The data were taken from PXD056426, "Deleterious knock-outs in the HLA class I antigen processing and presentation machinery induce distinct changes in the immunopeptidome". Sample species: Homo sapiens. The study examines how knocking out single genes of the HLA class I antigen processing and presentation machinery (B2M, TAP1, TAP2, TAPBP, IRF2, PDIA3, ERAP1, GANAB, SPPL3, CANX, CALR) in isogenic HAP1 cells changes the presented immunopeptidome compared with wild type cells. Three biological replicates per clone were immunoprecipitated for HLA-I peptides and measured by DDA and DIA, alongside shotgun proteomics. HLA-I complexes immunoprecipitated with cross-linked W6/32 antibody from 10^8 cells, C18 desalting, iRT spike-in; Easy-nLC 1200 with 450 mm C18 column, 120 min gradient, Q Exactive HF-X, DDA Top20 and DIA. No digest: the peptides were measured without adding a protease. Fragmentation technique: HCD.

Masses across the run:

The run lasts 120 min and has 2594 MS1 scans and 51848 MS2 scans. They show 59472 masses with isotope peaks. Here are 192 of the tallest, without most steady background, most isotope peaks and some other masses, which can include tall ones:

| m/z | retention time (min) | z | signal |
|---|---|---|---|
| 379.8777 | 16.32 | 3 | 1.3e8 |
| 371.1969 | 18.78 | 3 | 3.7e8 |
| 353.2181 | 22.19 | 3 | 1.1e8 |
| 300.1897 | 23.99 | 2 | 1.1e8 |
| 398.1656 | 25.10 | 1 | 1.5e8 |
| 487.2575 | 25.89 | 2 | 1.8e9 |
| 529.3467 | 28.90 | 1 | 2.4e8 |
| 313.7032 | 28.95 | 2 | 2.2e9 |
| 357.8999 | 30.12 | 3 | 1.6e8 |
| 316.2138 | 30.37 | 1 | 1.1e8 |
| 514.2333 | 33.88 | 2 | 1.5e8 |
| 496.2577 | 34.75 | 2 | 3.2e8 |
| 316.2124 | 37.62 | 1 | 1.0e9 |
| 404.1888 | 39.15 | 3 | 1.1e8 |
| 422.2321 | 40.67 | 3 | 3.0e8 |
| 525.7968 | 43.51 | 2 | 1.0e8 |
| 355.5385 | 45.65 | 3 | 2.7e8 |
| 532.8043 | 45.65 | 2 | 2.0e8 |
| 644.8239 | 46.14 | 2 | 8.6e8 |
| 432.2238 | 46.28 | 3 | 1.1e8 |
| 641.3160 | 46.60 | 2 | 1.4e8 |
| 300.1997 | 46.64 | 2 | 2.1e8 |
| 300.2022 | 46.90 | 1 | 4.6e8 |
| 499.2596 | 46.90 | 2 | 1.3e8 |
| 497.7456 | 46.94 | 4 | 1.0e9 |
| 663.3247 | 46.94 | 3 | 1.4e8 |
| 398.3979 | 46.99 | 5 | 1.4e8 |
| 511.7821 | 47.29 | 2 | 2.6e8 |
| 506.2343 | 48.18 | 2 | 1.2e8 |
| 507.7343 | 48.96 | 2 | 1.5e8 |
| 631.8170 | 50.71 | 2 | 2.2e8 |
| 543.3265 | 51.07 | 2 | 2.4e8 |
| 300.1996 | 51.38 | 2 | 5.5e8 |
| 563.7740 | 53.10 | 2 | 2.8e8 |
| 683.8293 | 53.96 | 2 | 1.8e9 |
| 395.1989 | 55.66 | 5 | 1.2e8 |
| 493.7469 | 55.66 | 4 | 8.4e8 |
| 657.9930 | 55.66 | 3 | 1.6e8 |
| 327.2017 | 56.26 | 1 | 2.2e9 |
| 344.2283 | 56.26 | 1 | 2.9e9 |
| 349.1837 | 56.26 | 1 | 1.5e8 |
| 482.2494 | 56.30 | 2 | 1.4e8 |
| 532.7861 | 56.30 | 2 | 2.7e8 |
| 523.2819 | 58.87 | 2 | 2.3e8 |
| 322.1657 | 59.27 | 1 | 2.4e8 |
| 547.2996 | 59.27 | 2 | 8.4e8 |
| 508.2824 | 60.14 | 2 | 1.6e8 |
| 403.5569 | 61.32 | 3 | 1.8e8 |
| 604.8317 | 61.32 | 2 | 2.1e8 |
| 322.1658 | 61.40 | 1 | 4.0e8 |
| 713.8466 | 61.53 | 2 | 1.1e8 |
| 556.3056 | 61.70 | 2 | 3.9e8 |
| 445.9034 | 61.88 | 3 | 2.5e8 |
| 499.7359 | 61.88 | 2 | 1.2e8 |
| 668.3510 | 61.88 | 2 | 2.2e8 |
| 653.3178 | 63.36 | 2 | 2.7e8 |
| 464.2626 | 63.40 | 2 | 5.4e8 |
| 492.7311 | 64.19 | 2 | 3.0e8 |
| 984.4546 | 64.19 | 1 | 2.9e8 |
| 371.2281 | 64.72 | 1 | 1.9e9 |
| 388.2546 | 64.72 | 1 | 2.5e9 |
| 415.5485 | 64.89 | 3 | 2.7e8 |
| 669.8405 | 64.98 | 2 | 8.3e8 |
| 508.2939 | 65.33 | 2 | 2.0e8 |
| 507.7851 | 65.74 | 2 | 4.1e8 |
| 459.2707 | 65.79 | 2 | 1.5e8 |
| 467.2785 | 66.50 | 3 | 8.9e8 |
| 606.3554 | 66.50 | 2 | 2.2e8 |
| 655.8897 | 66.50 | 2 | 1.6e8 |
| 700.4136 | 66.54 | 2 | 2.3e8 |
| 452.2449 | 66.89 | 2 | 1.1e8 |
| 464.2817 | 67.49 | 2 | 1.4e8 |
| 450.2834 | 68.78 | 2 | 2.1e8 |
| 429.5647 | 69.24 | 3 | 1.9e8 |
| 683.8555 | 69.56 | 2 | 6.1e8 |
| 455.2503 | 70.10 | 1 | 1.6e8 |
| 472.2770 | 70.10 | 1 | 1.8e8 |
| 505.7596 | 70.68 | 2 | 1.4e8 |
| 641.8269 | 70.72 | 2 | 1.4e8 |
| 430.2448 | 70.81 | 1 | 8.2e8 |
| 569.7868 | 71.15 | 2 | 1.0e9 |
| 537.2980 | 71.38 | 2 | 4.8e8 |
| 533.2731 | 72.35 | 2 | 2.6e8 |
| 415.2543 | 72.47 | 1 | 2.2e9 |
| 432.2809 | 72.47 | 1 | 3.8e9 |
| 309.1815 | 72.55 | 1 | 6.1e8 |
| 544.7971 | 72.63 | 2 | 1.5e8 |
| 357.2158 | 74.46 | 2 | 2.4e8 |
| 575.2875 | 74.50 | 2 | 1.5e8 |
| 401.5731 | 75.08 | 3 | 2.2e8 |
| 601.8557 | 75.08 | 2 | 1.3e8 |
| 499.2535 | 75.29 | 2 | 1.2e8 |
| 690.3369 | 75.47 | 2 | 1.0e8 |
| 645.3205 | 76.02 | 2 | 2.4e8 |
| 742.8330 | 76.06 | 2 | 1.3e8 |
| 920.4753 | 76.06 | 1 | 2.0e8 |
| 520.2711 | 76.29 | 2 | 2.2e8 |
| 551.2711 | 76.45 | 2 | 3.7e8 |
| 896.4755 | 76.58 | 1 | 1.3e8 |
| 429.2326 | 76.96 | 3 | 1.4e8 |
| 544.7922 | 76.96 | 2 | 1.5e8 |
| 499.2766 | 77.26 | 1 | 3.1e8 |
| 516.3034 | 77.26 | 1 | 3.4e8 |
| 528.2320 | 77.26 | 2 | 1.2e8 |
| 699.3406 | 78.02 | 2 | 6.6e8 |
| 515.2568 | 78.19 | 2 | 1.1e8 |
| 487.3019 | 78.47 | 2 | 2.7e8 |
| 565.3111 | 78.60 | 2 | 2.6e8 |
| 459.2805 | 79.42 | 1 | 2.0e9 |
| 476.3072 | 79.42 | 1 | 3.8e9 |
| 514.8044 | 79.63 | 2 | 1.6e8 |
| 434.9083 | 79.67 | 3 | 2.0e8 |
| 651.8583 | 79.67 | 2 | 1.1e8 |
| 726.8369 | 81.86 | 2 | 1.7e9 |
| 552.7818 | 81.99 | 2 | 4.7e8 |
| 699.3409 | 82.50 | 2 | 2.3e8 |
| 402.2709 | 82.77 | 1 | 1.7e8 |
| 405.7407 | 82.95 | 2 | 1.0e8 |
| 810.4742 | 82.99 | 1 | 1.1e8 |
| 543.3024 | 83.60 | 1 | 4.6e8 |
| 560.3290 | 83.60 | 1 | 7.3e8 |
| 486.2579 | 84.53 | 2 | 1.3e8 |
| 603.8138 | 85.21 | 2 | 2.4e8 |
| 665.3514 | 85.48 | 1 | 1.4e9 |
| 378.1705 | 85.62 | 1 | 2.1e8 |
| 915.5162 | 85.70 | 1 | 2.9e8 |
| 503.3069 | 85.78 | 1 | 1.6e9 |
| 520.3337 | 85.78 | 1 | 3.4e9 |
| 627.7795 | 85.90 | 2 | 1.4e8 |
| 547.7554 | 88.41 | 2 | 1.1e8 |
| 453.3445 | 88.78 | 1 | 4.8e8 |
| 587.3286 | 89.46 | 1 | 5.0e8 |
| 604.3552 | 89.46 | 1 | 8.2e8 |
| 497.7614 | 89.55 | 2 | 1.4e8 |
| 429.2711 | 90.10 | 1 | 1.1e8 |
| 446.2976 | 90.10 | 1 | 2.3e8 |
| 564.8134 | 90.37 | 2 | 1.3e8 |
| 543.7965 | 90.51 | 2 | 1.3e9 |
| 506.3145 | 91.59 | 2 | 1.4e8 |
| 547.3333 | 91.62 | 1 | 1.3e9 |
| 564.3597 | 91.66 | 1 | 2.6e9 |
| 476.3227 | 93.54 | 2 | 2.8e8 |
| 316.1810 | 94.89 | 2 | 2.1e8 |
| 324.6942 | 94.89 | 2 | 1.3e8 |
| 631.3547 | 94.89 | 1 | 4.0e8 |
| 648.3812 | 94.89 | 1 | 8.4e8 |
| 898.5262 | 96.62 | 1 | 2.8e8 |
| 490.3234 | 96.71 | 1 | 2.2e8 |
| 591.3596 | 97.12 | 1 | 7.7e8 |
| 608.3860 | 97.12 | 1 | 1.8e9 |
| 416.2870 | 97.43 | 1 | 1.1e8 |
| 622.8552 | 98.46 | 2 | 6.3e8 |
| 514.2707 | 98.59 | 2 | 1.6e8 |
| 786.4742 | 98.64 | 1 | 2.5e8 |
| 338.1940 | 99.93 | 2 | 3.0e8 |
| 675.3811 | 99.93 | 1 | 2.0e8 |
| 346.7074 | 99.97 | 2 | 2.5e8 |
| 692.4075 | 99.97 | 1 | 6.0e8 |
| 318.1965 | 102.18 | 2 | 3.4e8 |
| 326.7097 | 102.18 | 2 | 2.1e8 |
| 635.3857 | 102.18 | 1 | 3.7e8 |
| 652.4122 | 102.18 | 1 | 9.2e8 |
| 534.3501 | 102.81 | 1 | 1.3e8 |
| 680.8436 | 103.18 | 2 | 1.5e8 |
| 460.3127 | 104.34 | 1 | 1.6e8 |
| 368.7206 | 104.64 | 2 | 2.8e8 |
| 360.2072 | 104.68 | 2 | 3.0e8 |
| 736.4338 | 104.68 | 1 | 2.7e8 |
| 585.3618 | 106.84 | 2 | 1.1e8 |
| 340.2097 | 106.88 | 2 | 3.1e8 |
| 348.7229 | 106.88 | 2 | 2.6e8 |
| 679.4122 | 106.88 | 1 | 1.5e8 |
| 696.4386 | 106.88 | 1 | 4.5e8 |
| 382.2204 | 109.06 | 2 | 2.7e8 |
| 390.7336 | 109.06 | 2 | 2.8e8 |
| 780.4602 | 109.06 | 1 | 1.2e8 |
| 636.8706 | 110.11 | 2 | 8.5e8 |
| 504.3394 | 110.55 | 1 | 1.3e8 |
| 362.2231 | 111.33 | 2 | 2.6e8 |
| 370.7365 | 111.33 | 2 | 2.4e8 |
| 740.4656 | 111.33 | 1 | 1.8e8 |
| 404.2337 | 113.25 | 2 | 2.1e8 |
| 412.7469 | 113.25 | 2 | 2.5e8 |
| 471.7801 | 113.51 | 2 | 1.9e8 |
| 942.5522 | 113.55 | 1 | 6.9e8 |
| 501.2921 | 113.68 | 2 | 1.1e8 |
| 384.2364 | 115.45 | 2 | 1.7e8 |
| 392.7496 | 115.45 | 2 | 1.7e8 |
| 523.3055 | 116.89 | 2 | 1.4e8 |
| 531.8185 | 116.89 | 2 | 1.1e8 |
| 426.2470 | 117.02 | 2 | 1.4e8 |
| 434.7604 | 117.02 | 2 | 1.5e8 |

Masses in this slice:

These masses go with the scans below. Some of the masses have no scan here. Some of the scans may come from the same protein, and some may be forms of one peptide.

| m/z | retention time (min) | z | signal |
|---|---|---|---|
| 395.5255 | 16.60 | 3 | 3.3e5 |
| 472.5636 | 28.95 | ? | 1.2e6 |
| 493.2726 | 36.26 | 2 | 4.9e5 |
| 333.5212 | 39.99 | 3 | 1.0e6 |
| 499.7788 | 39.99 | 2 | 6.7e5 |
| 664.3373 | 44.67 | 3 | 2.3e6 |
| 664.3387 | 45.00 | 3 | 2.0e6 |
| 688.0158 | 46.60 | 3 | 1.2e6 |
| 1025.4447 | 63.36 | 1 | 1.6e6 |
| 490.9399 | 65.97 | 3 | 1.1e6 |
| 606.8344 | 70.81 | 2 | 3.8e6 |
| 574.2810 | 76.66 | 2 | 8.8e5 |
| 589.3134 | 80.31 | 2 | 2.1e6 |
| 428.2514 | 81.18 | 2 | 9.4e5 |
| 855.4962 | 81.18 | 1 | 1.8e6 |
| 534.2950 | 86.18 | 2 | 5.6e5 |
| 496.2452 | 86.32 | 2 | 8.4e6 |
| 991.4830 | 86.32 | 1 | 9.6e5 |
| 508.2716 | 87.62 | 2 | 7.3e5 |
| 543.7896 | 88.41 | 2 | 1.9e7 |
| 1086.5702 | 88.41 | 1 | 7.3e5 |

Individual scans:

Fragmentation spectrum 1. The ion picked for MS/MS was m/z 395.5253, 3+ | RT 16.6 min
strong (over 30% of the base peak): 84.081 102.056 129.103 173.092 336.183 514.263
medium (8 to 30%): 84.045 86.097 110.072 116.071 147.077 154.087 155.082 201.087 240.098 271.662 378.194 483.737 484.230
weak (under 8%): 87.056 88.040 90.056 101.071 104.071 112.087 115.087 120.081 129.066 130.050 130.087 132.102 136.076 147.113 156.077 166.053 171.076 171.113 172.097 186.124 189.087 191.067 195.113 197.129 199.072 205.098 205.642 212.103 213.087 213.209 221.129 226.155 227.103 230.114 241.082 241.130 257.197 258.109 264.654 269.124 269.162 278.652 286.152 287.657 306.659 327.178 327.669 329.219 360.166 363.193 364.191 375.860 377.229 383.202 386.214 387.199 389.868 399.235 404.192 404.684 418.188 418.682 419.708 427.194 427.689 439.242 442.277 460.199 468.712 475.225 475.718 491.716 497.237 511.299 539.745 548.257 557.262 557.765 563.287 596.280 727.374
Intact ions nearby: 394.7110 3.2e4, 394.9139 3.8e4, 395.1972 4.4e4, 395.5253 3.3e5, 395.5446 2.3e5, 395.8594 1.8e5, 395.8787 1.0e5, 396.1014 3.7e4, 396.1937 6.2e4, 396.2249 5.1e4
Best candidate: AEQESEKNHL
Probability correct: 99%
Also possible: none in contention
Source protein: Putative Polycomb group protein ASXL2 (ASXL2, Q76L83)
Fragment annotation: y1 (132.102) | y2 (269.162) | y3 (383.202) | y4 (511.299) | y6 (727.374) | y6 2+ (364.191) | y9 2+ (557.262) | b2 (201.087) | y7-H2O 2+ (419.708) | y8-H2O 2+ (483.737) | y8-NH3 2+ (484.230) | y9-H2O 2+ (548.257) | a2 (173.092) | imm(E-H2O) (84.045) | imm(K-NH3) (84.081) | imm(L/I) (86.097) | imm(N) (87.056) | imm(Q) (101.071) | imm(E) (102.056) | imm(H) (110.072) | y9 2+ isotope (557.765)

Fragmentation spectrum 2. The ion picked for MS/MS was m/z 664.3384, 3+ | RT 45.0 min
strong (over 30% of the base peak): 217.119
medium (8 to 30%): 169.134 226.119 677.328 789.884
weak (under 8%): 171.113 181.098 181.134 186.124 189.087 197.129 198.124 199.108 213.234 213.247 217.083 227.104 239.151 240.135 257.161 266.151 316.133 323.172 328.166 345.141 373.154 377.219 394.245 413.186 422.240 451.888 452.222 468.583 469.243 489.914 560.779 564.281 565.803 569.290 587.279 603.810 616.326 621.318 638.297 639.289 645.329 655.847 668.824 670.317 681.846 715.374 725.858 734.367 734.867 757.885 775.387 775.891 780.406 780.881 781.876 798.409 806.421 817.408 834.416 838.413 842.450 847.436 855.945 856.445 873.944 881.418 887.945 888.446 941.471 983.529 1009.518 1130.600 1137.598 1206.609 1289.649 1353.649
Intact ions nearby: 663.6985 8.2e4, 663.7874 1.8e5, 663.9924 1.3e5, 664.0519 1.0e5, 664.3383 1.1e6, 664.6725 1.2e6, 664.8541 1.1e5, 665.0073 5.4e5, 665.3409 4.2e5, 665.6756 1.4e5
Best candidate: SEQKGGKPEPPAM(ox)PQPVPT
Probability correct: 99%
Also possible: none in contention
Source protein: Small ribosomal subunit protein uS3 (RPS3, P23396)
Fragment annotation: y2 (217.119) | b2 (217.083) | b3 (345.141) | b6 (587.279) | b7 (715.374) | b9 (941.471) | b12 (1206.609) | b12 2+ (603.810) | b13 (1353.649) | b13 2+ (677.328) | b14 2+ (725.858) | b15 2+ (789.884) | b16 2+ (838.413) | b17 2+ (887.945) | y2-H2O (199.108) | b13-CH4SO (1289.649) | b15-H2O 2+ (780.881) | a2 (189.087) | PV-CO internal (169.134) | KG internal (186.124) | PV internal (197.129) | PQ-CO internal (198.124) | PQ internal (226.119) | PE internal (227.104) | QK internal (257.161) | PPA internal (266.151) | PAM(ox) internal (316.133) | PQP internal (323.172) | M(ox)PQ internal (373.154) | PPAM(ox) internal (413.186) | PQPV internal (422.240) | PPAM(ox)PQ internal (638.297) | b17 2+ isotope (888.446)

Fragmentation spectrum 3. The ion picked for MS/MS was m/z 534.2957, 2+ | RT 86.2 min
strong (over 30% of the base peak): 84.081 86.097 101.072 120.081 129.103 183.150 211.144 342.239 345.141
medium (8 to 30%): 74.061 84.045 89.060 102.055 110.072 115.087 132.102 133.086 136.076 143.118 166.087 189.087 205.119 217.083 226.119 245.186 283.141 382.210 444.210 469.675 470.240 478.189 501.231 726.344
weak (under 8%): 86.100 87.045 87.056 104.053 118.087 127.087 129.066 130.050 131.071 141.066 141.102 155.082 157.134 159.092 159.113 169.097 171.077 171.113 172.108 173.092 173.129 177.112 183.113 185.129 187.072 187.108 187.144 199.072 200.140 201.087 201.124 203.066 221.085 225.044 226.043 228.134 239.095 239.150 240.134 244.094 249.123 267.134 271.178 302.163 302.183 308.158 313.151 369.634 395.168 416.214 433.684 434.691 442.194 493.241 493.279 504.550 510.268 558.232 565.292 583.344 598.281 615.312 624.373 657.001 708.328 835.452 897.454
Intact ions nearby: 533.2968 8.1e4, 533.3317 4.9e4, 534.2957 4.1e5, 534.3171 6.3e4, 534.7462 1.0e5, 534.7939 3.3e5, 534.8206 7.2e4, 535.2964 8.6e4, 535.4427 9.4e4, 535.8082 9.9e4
Best candidate: SEQVGPQPLL
Probability correct: 90%
Also possible: none in contention
Source protein: Guanine nucleotide exchange protein SMCR8 (SMCR8, Q8TEV9)
Fragment annotation: y1 (132.102) | y2 (245.186) | y3 (342.239) | y6 (624.373) | b2 (217.083) | b3 (345.141) | b4 (444.210) | b5 (501.231) | b6 (598.281) | b7 (726.344) | b2-H2O (199.072) | b7-H2O (708.328) | a2 (189.087) | a4 (416.214) | GPQ internal (283.141) | QVGP internal (382.210) | imm(E-H2O) (84.045) | imm(L/I) (86.097) | imm(Q) (101.072) | imm(E) (102.055)

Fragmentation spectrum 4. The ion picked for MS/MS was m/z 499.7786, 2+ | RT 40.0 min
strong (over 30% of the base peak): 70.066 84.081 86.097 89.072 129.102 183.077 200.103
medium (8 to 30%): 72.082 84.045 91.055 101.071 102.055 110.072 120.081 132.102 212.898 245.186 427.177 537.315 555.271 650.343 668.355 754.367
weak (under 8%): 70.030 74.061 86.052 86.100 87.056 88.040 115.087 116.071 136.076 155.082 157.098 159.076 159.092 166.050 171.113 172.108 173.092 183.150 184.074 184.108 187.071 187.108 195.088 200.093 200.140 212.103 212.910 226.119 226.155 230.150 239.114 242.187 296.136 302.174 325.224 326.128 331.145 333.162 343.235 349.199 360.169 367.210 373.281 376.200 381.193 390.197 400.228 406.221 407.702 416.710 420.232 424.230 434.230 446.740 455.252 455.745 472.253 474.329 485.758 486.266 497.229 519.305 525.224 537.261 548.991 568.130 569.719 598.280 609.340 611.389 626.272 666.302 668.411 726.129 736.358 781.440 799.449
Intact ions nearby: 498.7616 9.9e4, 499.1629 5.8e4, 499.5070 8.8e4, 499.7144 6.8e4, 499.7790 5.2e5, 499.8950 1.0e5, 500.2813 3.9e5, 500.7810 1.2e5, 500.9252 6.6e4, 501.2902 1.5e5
Best candidate: AQMGHTKIL
Probability correct: 99%
Also possible: none in contention
Source protein: Ankyrin repeat and SOCS box protein 3 (ASB3, Q9Y575)
Fragment annotation: y1 (132.102) | y2 (245.186) | y3 (373.281) | y4 (474.329) | y5 (611.389) | y6 (668.411) | y7 (799.449) | y7 2+ (400.228) | b2 (200.103) | b3 (331.145) | b5 (525.224) | b6 (626.272) | b7 (754.367) | b8 2+ (434.230) | y7-H2O (781.440) | y8-H2O 2+ (455.252) | y8-NH3 2+ (455.745) | b2-NH3 (183.077) | b7-H2O (736.358) | a2 (172.108) | a5 (497.229) | a6 (598.280) | GHT internal (296.136) | TKI-H2O internal (325.224) | MGH internal (326.128) | TKI internal (343.235) | HTK-H2O internal (349.199) | HTK internal (367.210) | GHTK internal (424.230) | MGHT internal (427.177) | imm(T) (74.061) | imm(Q-NH3) (84.045) | imm(K-NH3) (84.081) | imm(L/I) (86.097) | imm(Q) (101.071) | imm(H) (110.072)

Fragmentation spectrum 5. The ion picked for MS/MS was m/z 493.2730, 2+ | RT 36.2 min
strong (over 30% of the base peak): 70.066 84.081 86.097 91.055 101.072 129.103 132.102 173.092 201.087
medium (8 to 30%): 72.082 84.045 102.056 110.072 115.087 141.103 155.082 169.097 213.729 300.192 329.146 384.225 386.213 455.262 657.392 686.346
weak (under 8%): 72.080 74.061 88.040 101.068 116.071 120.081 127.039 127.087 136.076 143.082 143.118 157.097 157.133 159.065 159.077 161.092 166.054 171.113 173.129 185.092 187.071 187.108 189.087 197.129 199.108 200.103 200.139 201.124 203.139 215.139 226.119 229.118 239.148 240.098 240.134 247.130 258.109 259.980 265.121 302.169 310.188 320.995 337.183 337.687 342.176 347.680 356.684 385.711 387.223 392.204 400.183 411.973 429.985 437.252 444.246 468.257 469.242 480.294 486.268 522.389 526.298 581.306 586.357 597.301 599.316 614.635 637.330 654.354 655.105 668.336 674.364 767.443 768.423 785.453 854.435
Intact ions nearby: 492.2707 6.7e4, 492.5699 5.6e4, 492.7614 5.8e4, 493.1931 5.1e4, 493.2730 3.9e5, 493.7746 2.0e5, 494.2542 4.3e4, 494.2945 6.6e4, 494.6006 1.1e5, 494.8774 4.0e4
Best candidate: AEQAKASPAL
Probability correct: 99%
Also possible: none in contention
Source protein: Signal transducing adapter molecule 1 (STAM, Q92783)
Fragment annotation: y1 (132.102) | y2 (203.139) | y3 (300.192) | y4 (387.223) | y6 (586.357) | y7 (657.392) | y8 (785.453) | b2 (201.087) | b3 (329.146) | b4 (400.183) | b6 (599.316) | b7 (686.346) | b8 2+ (392.204) | b9 (854.435) | y8-H2O (767.443) | y8-NH3 (768.423) | y8-H2O 2+ (384.225) | b6-H2O (581.306) | b7-H2O (668.336) | a2 (173.092) | PA-CO internal (141.103) | SP-CO internal (157.097) | AS internal (159.077) | PA internal (169.097) | SP internal (185.092) | QA internal (200.103) | AK internal (200.139) | EQ-H2O internal (240.098) | EQ internal (258.109) | imm(P) (70.066) | imm(E-H2O) (84.045) | imm(K-NH3) (84.081) | imm(L/I) (86.097) | imm(Q) (101.072) | imm(E) (102.056)

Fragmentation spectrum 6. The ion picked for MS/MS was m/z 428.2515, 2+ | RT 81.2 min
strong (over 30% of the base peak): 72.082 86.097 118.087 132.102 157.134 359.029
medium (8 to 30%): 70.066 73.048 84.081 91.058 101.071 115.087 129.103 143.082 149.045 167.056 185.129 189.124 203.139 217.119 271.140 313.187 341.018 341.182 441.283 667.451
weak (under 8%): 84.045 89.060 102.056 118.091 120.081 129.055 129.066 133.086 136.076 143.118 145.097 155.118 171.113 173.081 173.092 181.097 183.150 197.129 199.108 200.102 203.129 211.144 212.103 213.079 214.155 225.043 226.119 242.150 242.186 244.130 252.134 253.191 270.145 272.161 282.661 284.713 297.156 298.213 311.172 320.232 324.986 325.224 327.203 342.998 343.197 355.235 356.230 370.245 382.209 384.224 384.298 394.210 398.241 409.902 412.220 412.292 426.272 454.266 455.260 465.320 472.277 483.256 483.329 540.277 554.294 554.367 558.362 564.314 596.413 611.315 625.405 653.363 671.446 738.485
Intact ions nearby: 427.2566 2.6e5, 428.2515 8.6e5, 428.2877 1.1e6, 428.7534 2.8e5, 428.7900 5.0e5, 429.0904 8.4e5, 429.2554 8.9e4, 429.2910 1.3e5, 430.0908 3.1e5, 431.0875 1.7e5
Best candidate: AAQIPTAAL
Probability correct: 95%
Also possible: none in contention
Source protein: Myocardin-related transcription factor B (MRTFB, Q9ULH7)
Fragment annotation: y1 (132.102) | y2 (203.139) | y5 (472.277) | b2 (143.082) | b3 (271.140) | b4 (384.224) | b7 (653.363) | y2-H2O (185.129) | y5-H2O (454.266) | b6-H2O (564.314) | a2 (115.087) | a4 (356.230) | TAA-H2O internal (226.119) | TAA internal (244.130) | PTA-H2O internal (252.134) | PTA internal (270.145) | AQI internal (313.187) | PTAA internal (341.182) | imm(P) (70.066) | imm(Q-NH3) (84.045) | imm(L/I) (86.097) | imm(Q) (101.071)

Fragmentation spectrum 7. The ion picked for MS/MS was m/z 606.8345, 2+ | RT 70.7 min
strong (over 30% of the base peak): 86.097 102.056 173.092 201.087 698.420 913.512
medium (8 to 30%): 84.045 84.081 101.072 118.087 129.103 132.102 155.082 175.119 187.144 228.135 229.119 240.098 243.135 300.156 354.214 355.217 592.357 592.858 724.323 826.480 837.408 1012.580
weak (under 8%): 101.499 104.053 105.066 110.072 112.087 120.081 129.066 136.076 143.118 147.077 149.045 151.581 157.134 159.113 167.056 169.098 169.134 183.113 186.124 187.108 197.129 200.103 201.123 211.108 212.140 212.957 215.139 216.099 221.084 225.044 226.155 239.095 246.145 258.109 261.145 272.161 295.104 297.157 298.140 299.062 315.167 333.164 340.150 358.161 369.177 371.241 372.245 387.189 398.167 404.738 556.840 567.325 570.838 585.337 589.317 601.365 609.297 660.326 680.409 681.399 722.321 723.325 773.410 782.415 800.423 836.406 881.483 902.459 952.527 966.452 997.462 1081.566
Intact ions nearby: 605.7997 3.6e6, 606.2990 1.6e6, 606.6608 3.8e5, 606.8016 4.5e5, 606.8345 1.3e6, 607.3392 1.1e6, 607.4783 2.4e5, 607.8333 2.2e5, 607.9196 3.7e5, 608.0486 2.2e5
Best candidate: AEVSQPRLAEL
Probability correct: 99%
Also possible: none in contention
Source protein: Ubiquitin-like modifier-activating enzyme 1 (UBA1, P22314)
Fragment annotation: y1 (132.102) | y2 (261.145) | y5 (601.365) | y6 (698.420) | y7 (826.480) | y8 (913.512) | y9 (1012.580) | b2 (201.087) | b3 (300.156) | b4 (387.189) | b8 (881.483) | b9 (952.527) | b10 (1081.566) | y2-H2O (243.135) | y6-H2O (680.409) | y6-NH3 (681.399) | y7-H2O 2+ (404.738) | b4-H2O (369.177) | a2 (173.092) | a3 (272.161) | VS-CO internal (159.113) | VS-H2O internal (169.098) | VS internal (187.108) | EV-CO internal (201.123) | EV-H2O internal (211.108) | SQ internal (216.099) | EV internal (229.119) | VSQ-H2O internal (297.157) | VSQ internal (315.167) | PRLAE internal (567.325) | imm(E-H2O) (84.045) | imm(L/I) (86.097) | imm(Q) (101.072) | imm(E) (102.056) | imm(R-NH3) (112.087)

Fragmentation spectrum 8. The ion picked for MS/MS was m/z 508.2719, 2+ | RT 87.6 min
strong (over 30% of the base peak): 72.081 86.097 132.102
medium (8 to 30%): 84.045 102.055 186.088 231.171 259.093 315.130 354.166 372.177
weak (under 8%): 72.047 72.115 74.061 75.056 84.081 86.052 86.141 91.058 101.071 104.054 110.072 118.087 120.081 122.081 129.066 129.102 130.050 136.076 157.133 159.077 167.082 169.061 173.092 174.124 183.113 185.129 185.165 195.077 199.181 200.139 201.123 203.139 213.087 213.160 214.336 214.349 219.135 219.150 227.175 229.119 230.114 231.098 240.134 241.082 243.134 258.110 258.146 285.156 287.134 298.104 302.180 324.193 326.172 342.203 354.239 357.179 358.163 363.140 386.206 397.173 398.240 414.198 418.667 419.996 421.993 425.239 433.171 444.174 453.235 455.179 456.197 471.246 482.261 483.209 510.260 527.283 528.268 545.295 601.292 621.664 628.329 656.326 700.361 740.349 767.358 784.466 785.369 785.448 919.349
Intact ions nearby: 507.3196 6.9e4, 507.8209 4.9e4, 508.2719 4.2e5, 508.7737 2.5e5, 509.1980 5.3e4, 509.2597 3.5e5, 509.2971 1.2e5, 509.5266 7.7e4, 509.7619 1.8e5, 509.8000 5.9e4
Best candidate: EELVGQEVL
Probability correct: 99%
Also possible: none in contention
Source protein: Phospholipase A and acyltransferase 3 (PLAAT3, P53816)
Fragment annotation: y1 (132.102) | y2 (231.171) | y5 (545.295) | b2 (259.093) | b3 (372.177) | b4 (471.246) | b5 (528.268) | b6 (656.326) | b7 (785.369) | y2-H2O (213.160) | y3-H2O (342.203) | y5-H2O (527.283) | b2-H2O (241.082) | b3-H2O (354.166) | b4-H2O (453.235) | b5-H2O (510.260) | b7-H2O (767.358) | a1 (102.055) | a2 (231.098) | a6 (628.329) | GQ internal (186.088) | EV-CO internal (201.123) | EV internal (229.119) | QE-CO internal (230.114) | EL internal (243.134) | QE internal (258.110) | VGQ internal (285.156) | GQE internal (315.130) | QEV internal (357.179) | LVGQ internal (398.240) | VGQE internal (414.198) | imm(V) (72.081) | imm(E-H2O) (84.045) | imm(L/I) (86.097) | imm(Q) (101.071)

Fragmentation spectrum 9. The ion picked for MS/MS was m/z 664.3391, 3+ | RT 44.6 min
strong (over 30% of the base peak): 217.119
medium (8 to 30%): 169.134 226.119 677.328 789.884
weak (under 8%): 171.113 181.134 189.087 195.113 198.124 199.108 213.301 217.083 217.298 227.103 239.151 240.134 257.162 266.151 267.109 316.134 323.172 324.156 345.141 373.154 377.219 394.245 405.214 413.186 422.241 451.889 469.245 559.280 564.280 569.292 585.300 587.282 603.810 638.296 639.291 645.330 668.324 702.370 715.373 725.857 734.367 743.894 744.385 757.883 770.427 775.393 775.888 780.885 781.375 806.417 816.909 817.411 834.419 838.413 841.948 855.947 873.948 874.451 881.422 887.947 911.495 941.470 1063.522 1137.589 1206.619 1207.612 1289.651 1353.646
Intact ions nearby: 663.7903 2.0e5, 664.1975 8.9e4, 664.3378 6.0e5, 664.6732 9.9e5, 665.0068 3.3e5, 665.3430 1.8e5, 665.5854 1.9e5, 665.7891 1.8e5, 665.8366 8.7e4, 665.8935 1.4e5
Same precursor as scan 2 and at about the same time. The peaks in common include that scan's b12 2+, b13, b13 2+, b14 2+, b15 2+, b16 2+, b17 2+ and y2.
Best candidate: SEQKGGKPEPPAM(ox)PQPVPT
Probability correct: 99%
Also possible: none in contention
Source protein: Small ribosomal subunit protein uS3 (RPS3, P23396)
Fragment annotation: y2 (217.119) | b2 (217.083) | b3 (345.141) | b6 (587.282) | b7 (715.373) | b9 (941.470) | b12 (1206.619) | b12 2+ (603.810) | b13 (1353.646) | b13 2+ (677.328) | b14 2+ (725.857) | b15 2+ (789.884) | b16 2+ (838.413) | b17 2+ (887.947) | y2-H2O (199.108) | b11-H2O 2+ (559.280) | b13-CH4SO (1289.651) | b13-H2O 2+ (668.324) | b15-H2O 2+ (780.885) | b15-NH3 2+ (781.375) | a2 (189.087) | PP internal (195.113) | PQ-CO internal (198.124) | PQ internal (226.119) | PE internal (227.103) | QK internal (257.162) | PPA internal (266.151) | PAM(ox) internal (316.134) | PQP internal (323.172) | PEP internal (324.156) | M(ox)PQ internal (373.154) | PPAM(ox) internal (413.186) | PQPV internal (422.241) | PPAM(ox)PQ internal (638.296) | b12 isotope (1207.612)

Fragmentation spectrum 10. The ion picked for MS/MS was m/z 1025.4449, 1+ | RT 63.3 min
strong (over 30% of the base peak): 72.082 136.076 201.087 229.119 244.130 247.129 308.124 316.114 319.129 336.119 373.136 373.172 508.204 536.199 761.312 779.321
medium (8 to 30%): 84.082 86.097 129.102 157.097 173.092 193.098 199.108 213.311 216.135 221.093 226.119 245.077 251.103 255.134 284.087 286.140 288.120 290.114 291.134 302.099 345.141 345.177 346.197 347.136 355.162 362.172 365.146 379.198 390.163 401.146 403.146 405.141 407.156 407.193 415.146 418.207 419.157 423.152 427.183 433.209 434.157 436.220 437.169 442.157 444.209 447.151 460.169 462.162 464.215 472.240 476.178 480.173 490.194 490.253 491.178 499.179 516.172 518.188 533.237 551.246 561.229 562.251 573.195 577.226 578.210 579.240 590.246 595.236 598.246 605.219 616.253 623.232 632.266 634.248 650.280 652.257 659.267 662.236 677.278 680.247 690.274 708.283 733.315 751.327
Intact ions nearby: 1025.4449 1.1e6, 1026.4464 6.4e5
Best candidate: AEDGYSGVEV
Probability correct: 99%
Also possible: none in contention
Source protein: Small ribosomal subunit protein uS3 (RPS3, P23396)
Fragment annotation: y2 (247.129) | y3 (346.197) | y5 (490.253) | b2 (201.087) | b3 (316.114) | b4 (373.136) | b5 (536.199) | b6 (623.232) | b7 (680.247) | b8 (779.321) | y2-H2O (229.119) | y5-H2O (472.240) | b5-H2O (518.188) | b6-H2O (605.219) | b7-H2O (662.236) | b8-H2O (761.312) | a2 (173.092) | a3 (288.120) | a4 (345.141) | a5 (508.204) | a6 (595.236) | a7 (652.257) | a8 (751.327) | SGV-H2O internal (226.119) | SGV internal (244.130) | EDG-H2O internal (284.087) | GVE internal (286.140) | GYS-H2O internal (290.114) | EDG internal (302.099) | GYS internal (308.124) | DGY internal (336.119) | GYSG internal (365.146) | SGVE internal (373.172) | YSGV internal (407.193) | DGYS internal (423.152) | imm(V) (72.082) | imm(Y) (136.076)

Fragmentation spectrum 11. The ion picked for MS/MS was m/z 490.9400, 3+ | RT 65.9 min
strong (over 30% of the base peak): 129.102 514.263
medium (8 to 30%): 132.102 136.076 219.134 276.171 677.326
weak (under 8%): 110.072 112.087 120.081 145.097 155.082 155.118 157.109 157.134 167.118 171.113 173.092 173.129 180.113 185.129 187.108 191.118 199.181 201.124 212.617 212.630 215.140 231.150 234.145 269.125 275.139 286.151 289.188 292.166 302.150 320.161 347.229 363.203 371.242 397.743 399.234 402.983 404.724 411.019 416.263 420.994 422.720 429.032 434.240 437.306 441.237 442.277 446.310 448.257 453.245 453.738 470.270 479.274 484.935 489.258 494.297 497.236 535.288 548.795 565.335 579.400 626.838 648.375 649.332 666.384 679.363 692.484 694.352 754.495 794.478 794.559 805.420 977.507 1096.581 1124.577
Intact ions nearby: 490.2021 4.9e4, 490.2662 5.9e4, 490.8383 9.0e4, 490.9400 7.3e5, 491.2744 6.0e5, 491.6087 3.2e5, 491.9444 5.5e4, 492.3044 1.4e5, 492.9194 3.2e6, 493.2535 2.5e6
Best candidate: REIDYKTAFKSL
Probability correct: 99%
Also possible: none in contention
Source protein: Integrator complex subunit 8 (INTS8, Q75QN2)
Fragment annotation: y1 (132.102) | y2 (219.134) | y3 (347.229) | y4 (494.297) | y5 (565.335) | y6 (666.384) | y7 (794.478) | y7 2+ (397.743) | y8 2+ (479.274) | b2 (286.151) | b3 (399.234) | b4 (514.263) | b5 (677.326) | b6 (805.420) | b7 2+ (453.738) | b8 (977.507) | b8 2+ (489.258) | b9 (1124.577) | b10 2+ (626.838) | y2-H2O (201.124) | y6-H2O (648.375) | y8-H2O 2+ (470.270) | y11-NH3 2+ (649.332) | b2-NH3 (269.125) | b3-H2O 2+ (191.118) | b4-NH3 (497.236) | a3 (371.242) | a9 (1096.581) | p-H2O 3+ (484.935) | TA-CO internal (145.097) | TA-H2O internal (155.082) | TA internal (173.092) | FK internal (276.171) | YK internal (292.166) | TAF-H2O internal (302.150) | TAF internal (320.161) | FKS internal (363.203) | AFKS internal (434.240) | KTAF internal (448.257) | imm(R-NH3) (112.087) | imm(F) (120.081) | imm(Y) (136.076)

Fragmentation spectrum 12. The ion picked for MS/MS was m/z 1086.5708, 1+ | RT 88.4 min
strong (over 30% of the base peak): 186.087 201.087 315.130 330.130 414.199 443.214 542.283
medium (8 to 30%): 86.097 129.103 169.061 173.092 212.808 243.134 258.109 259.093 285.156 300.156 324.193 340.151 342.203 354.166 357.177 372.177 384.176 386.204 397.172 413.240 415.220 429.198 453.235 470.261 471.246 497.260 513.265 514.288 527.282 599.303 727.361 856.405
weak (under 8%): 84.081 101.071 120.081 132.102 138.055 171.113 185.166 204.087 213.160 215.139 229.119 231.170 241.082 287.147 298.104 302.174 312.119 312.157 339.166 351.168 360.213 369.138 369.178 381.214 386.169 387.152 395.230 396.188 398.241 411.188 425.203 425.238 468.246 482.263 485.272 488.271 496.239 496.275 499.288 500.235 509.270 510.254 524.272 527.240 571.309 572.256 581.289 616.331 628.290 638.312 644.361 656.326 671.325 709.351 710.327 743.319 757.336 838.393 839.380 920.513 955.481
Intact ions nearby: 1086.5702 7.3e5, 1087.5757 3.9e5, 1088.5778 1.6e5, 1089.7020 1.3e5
Compared with scan 8, the neutral mass is about 71.03 Da heavier. Recurring here: that scan's y1 and y2. Moved by the same mass: scan 8's b2 to 330.130 (b3 here), b3 to 443.214 (b4 here), b4 to 542.283 (b5 here), b5 to 599.303 (b6 here), b6 to 727.361 (b7 here).
Best candidate: AEELVGQEVL
Probability correct: 99%
Also possible: none in contention
Source protein: Phospholipase A and acyltransferase 3 (PLAAT3, P53816)
Fragment annotation: y1 (132.102) | y2 (231.170) | y3 (360.213) | y4 (488.271) | y6 (644.361) | b2 (201.087) | b3 (330.130) | b4 (443.214) | b5 (542.283) | b6 (599.303) | b7 (727.361) | b8 (856.405) | b9 (955.481) | y2-H2O (213.160) | y3-H2O (342.203) | y4-H2O (470.261) | y5-H2O (527.282) | b5-H2O (524.272) | b6-H2O (581.289) | b7-H2O (709.351) | b8-H2O (838.393) | b8-NH3 (839.380) | a2 (173.092) | a4 (415.220) | a5 (514.288) | a6 (571.309) | VGQ internal (285.156) | GQE internal (315.130) | QEV-H2O internal (339.166) | EEL-H2O internal (354.166) | QEV internal (357.177) | EEL internal (372.177) | LVGQ internal (398.241) | VGQE internal (414.199) | EELV internal (471.246) | imm(L/I) (86.097) | imm(Q) (101.071)

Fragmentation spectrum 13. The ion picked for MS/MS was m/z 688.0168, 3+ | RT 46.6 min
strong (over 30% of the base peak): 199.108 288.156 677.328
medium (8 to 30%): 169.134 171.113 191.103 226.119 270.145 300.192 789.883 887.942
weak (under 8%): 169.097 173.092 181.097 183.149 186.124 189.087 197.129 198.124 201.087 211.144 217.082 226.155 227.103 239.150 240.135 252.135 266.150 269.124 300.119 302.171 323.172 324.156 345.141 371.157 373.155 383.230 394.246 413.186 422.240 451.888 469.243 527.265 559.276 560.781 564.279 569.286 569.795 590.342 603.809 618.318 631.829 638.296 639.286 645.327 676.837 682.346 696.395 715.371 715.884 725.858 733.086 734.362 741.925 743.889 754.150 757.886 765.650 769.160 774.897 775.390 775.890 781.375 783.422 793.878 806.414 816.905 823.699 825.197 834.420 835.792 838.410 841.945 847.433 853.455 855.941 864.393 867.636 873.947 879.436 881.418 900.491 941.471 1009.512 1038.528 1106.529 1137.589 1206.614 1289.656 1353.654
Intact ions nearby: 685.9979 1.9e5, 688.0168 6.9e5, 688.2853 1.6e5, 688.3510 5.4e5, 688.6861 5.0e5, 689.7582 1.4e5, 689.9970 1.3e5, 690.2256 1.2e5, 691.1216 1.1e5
Compared with scan 9, this peptide measures about 71.03 Da heavier. The peaks in common include that scan's b12, b12 2+, b13, b13 2+, b14 2+, b15 2+, b16 2+ and b17 2+. Shifted by that mass: scan 9's y2 to 288.156 (y3 here).
Best candidate: SEQKGGKPEPPAM(ox)PQPVPTA
Probability correct: 99%
Also possible: none in contention
Source protein: Small ribosomal subunit protein uS3 (RPS3, P23396)
Fragment annotation: y2 (191.103) | y3 (288.156) | b2 (217.082) | b3 (345.141) | b7 (715.371) | b9 (941.471) | b10 (1038.528) | b12 (1206.614) | b12 2+ (603.809) | b13 (1353.654) | b13 2+ (677.328) | b14 2+ (725.858) | b15 2+ (789.883) | b16 2+ (838.410) | b17 2+ (887.942) | y2-H2O (173.092) | y3-H2O (270.145) | y15-H2O 2+ (757.886) | b13-CH4SO (1289.656) | b15-NH3 2+ (781.375) | b17-NH3 2+ (879.436) | a2 (189.087) | p-NH3 3+ (682.346) | PA internal (169.097) | PV-CO internal (169.134) | PT-CO internal (171.113) | PT-H2O internal (181.097) | KG internal (186.124) | PV internal (197.129) | PQ-CO internal (198.124) | PT internal (199.108) | PQ internal (226.119) | KP internal (226.155) | PE internal (227.103) | PPA internal (266.150) | PQP internal (323.172) | PEP internal (324.156) | M(ox)PQ internal (373.155) | PPAM(ox) internal (413.186) | PQPV internal (422.240) | PPAM(ox)PQ internal (638.296) | PEPPAM(ox) internal (639.286)

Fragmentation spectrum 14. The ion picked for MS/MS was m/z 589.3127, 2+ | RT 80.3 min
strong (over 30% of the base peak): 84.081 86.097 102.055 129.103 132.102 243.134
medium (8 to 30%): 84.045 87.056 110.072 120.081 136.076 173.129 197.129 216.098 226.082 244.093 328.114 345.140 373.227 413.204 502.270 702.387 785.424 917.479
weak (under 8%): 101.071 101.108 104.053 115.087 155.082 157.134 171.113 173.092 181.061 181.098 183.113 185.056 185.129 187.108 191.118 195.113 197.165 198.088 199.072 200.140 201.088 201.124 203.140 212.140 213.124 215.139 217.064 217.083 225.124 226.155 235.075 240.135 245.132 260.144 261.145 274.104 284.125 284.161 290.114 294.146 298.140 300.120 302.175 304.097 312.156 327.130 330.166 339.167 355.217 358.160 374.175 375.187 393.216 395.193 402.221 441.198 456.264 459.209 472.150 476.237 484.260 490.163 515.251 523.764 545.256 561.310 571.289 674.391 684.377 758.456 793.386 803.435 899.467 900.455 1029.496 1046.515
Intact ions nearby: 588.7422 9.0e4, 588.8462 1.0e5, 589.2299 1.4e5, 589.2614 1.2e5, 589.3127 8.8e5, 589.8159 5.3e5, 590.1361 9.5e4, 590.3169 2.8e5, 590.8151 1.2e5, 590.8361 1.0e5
Best candidate: KMLESITNEL
Probability correct: 99%
Also possible: none in contention
Source protein: Enhancer of mRNA-decapping protein 3 (EDC3, Q96F86)
Fragment annotation: y1 (132.102) | y2 (261.145) | y3 (375.187) | y4 (476.237) | b2 (260.144) | b3 (373.227) | b4 (502.270) | b6 (702.387) | b7 (803.435) | b7 2+ (402.221) | b8 (917.479) | b9 (1046.515) | b9 2+ (523.764) | y2-H2O (243.134) | y3-NH3 (358.160) | y4-NH3 (459.209) | b3-H2O (355.217) | b4-H2O (484.260) | b5-H2O (571.289) | b6-H2O (684.377) | b7-H2O (785.424) | b7-H2O 2+ (393.216) | b8-H2O (899.467) | b8-NH3 (900.455) | b9-NH3 (1029.496) | b9-NH3 2+ (515.251) | a1 (101.108) | a6 (674.391) | LES-H2O internal (312.156) | TNE-H2O internal (327.130) | LES internal (330.166) | TNE internal (345.140) | MLE internal (374.175) | imm(E-H2O) (84.045) | imm(K-NH3) (84.081) | imm(L/I) (86.097) | imm(N) (87.056) | imm(E) (102.055) | imm(M) (104.053)

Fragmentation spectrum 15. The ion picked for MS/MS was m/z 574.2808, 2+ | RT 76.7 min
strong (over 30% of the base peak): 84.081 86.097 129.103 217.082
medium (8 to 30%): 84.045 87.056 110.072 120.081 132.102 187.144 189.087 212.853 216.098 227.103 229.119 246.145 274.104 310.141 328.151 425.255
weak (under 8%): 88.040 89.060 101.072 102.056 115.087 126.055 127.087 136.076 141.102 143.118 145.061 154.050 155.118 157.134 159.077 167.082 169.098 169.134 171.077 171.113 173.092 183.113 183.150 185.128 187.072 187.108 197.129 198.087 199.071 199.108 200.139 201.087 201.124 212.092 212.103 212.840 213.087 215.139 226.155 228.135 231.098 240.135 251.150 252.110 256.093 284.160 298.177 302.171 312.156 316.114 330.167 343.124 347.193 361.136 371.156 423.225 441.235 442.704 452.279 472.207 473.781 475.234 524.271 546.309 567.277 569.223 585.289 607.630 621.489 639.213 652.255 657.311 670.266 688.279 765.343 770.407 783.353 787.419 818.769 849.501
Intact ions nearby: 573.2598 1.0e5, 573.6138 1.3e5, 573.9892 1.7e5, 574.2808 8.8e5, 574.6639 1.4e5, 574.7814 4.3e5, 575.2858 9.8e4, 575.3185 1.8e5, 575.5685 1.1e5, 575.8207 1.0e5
Best candidate: SEGSPETLTNL
Probability correct: 99%
Also possible: none in contention
Source protein: Very-long-chain (3R)-3-hydroxyacyl-CoA dehydratase 3 (HACD3, Q9P035)
Fragment annotation: y1 (132.102) | y2 (246.145) | y3 (347.193) | y7 (787.419) | b2 (217.082) | b3 (274.104) | b4 (361.136) | b7 (688.279) | y2-H2O (228.135) | y2-NH3 (229.119) | y3-NH3 (330.167) | b2-H2O (199.071) | b3-H2O (256.093) | b4-H2O (343.124) | b6-H2O (569.223) | b7-H2O (670.266) | b8-H2O (783.353) | a2 (189.087) | PET-H2O internal (310.141) | PET internal (328.151) | EGSP internal (371.156) | PETL internal (441.235) | imm(E-H2O) (84.045) | imm(L/I) (86.097) | imm(N) (87.056) | imm(E) (102.056)

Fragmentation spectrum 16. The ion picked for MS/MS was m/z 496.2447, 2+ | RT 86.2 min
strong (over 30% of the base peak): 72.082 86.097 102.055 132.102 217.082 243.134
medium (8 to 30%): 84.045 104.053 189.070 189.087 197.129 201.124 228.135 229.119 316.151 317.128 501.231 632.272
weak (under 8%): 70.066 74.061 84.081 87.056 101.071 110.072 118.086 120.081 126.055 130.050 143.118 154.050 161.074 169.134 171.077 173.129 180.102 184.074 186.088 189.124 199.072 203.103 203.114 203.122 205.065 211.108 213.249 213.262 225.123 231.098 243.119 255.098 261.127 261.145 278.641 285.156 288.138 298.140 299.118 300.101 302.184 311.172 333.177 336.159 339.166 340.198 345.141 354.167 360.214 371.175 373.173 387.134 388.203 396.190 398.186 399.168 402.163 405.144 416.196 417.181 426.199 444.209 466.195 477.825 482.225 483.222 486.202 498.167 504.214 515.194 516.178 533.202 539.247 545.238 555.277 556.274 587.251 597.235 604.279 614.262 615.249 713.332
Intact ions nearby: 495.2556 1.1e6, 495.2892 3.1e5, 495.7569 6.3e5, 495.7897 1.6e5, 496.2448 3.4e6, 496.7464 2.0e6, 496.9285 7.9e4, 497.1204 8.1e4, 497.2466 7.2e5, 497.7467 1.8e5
Best candidate: SEVQGMVEL
Probability correct: 99%
Also possible: none in contention
Source protein: Ubiquitin-like modifier-activating enzyme 1 (UBA1, P22314)
Fragment annotation: y1 (132.102) | y2 (261.145) | y3 (360.214) | b2 (217.082) | b3 (316.151) | b4 (444.209) | b5 (501.231) | b6 (632.272) | y2-H2O (243.134) | b2-H2O (199.072) | b3-H2O (298.140) | b4-H2O (426.199) | b5-H2O (483.222) | b6-H2O (614.262) | b6-NH3 (615.249) | b7-H2O (713.332) | a2 (189.087) | a6 (604.279) | GM-CO internal (161.074) | QG internal (186.088) | GM internal (189.070) | EV-CO internal (201.124) | EV-H2O internal (211.108) | VQ internal (228.135) | EV internal (229.119) | VQG internal (285.156) | GMV internal (288.138) | QGM internal (317.128) | VQGM internal (416.196) | GMVE internal (417.181) | imm(V) (72.082) | imm(E-H2O) (84.045) | imm(L/I) (86.097) | imm(Q) (101.071) | imm(E) (102.055) | imm(M) (104.053)

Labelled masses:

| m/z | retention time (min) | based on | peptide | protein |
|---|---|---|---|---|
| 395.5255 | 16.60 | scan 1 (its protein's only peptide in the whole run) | AEQESEKNHL | ASXL2 (rests on one peptide) |
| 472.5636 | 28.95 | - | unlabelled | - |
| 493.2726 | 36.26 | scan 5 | AEQAKASPAL | STAM |
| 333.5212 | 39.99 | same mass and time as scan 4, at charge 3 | AQMGHTKIL | ASB3 |
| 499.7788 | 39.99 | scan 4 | AQMGHTKIL | ASB3 |
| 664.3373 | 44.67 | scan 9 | SEQKGGKPEPPAM(ox)PQPVPT | RPS3 |
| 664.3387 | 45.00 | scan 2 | SEQKGGKPEPPAM(ox)PQPVPT | RPS3 |
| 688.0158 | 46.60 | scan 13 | SEQKGGKPEPPAM(ox)PQPVPTA | RPS3 |
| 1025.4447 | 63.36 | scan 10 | AEDGYSGVEV | RPS3 |
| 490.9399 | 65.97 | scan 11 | REIDYKTAFKSL | INTS8 |
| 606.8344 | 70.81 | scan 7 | AEVSQPRLAEL | UBA1 |
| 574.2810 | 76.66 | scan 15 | SEGSPETLTNL | HACD3 |
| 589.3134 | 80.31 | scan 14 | KMLESITNEL | EDC3 |
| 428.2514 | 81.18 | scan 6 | AAQIPTAAL | MRTFB |
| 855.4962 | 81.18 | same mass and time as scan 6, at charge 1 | AAQIPTAAL | MRTFB |
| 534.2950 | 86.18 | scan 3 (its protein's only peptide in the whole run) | SEQVGPQPLL | SMCR8 (rests on one peptide) |
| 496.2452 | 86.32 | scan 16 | SEVQGMVEL | UBA1 |
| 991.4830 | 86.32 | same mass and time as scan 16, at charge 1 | SEVQGMVEL | UBA1 |
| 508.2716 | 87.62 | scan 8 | EELVGQEVL | PLAAT3 |
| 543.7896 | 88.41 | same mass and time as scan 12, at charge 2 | AEELVGQEVL | PLAAT3 |
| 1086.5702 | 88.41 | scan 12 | AEELVGQEVL | PLAAT3 |

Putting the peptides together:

- Scans 2, 9, 10 and 13: 3 peptides of Small ribosomal subunit protein uS3 (RPS3, P23396). These scans cover residues 30-39 and 224-243 of its 243 residues.
- Scans 7 and 16: 2 peptides of Ubiquitin-like modifier-activating enzyme 1 (UBA1, P22314). These scans cover residues 128-138 and 251-259 of its 1058 residues.
- Scans 8 and 12: 2 peptides of Phospholipase A and acyltransferase 3 (PLAAT3, P53816). These scans cover residues 96-105 of its 162 residues.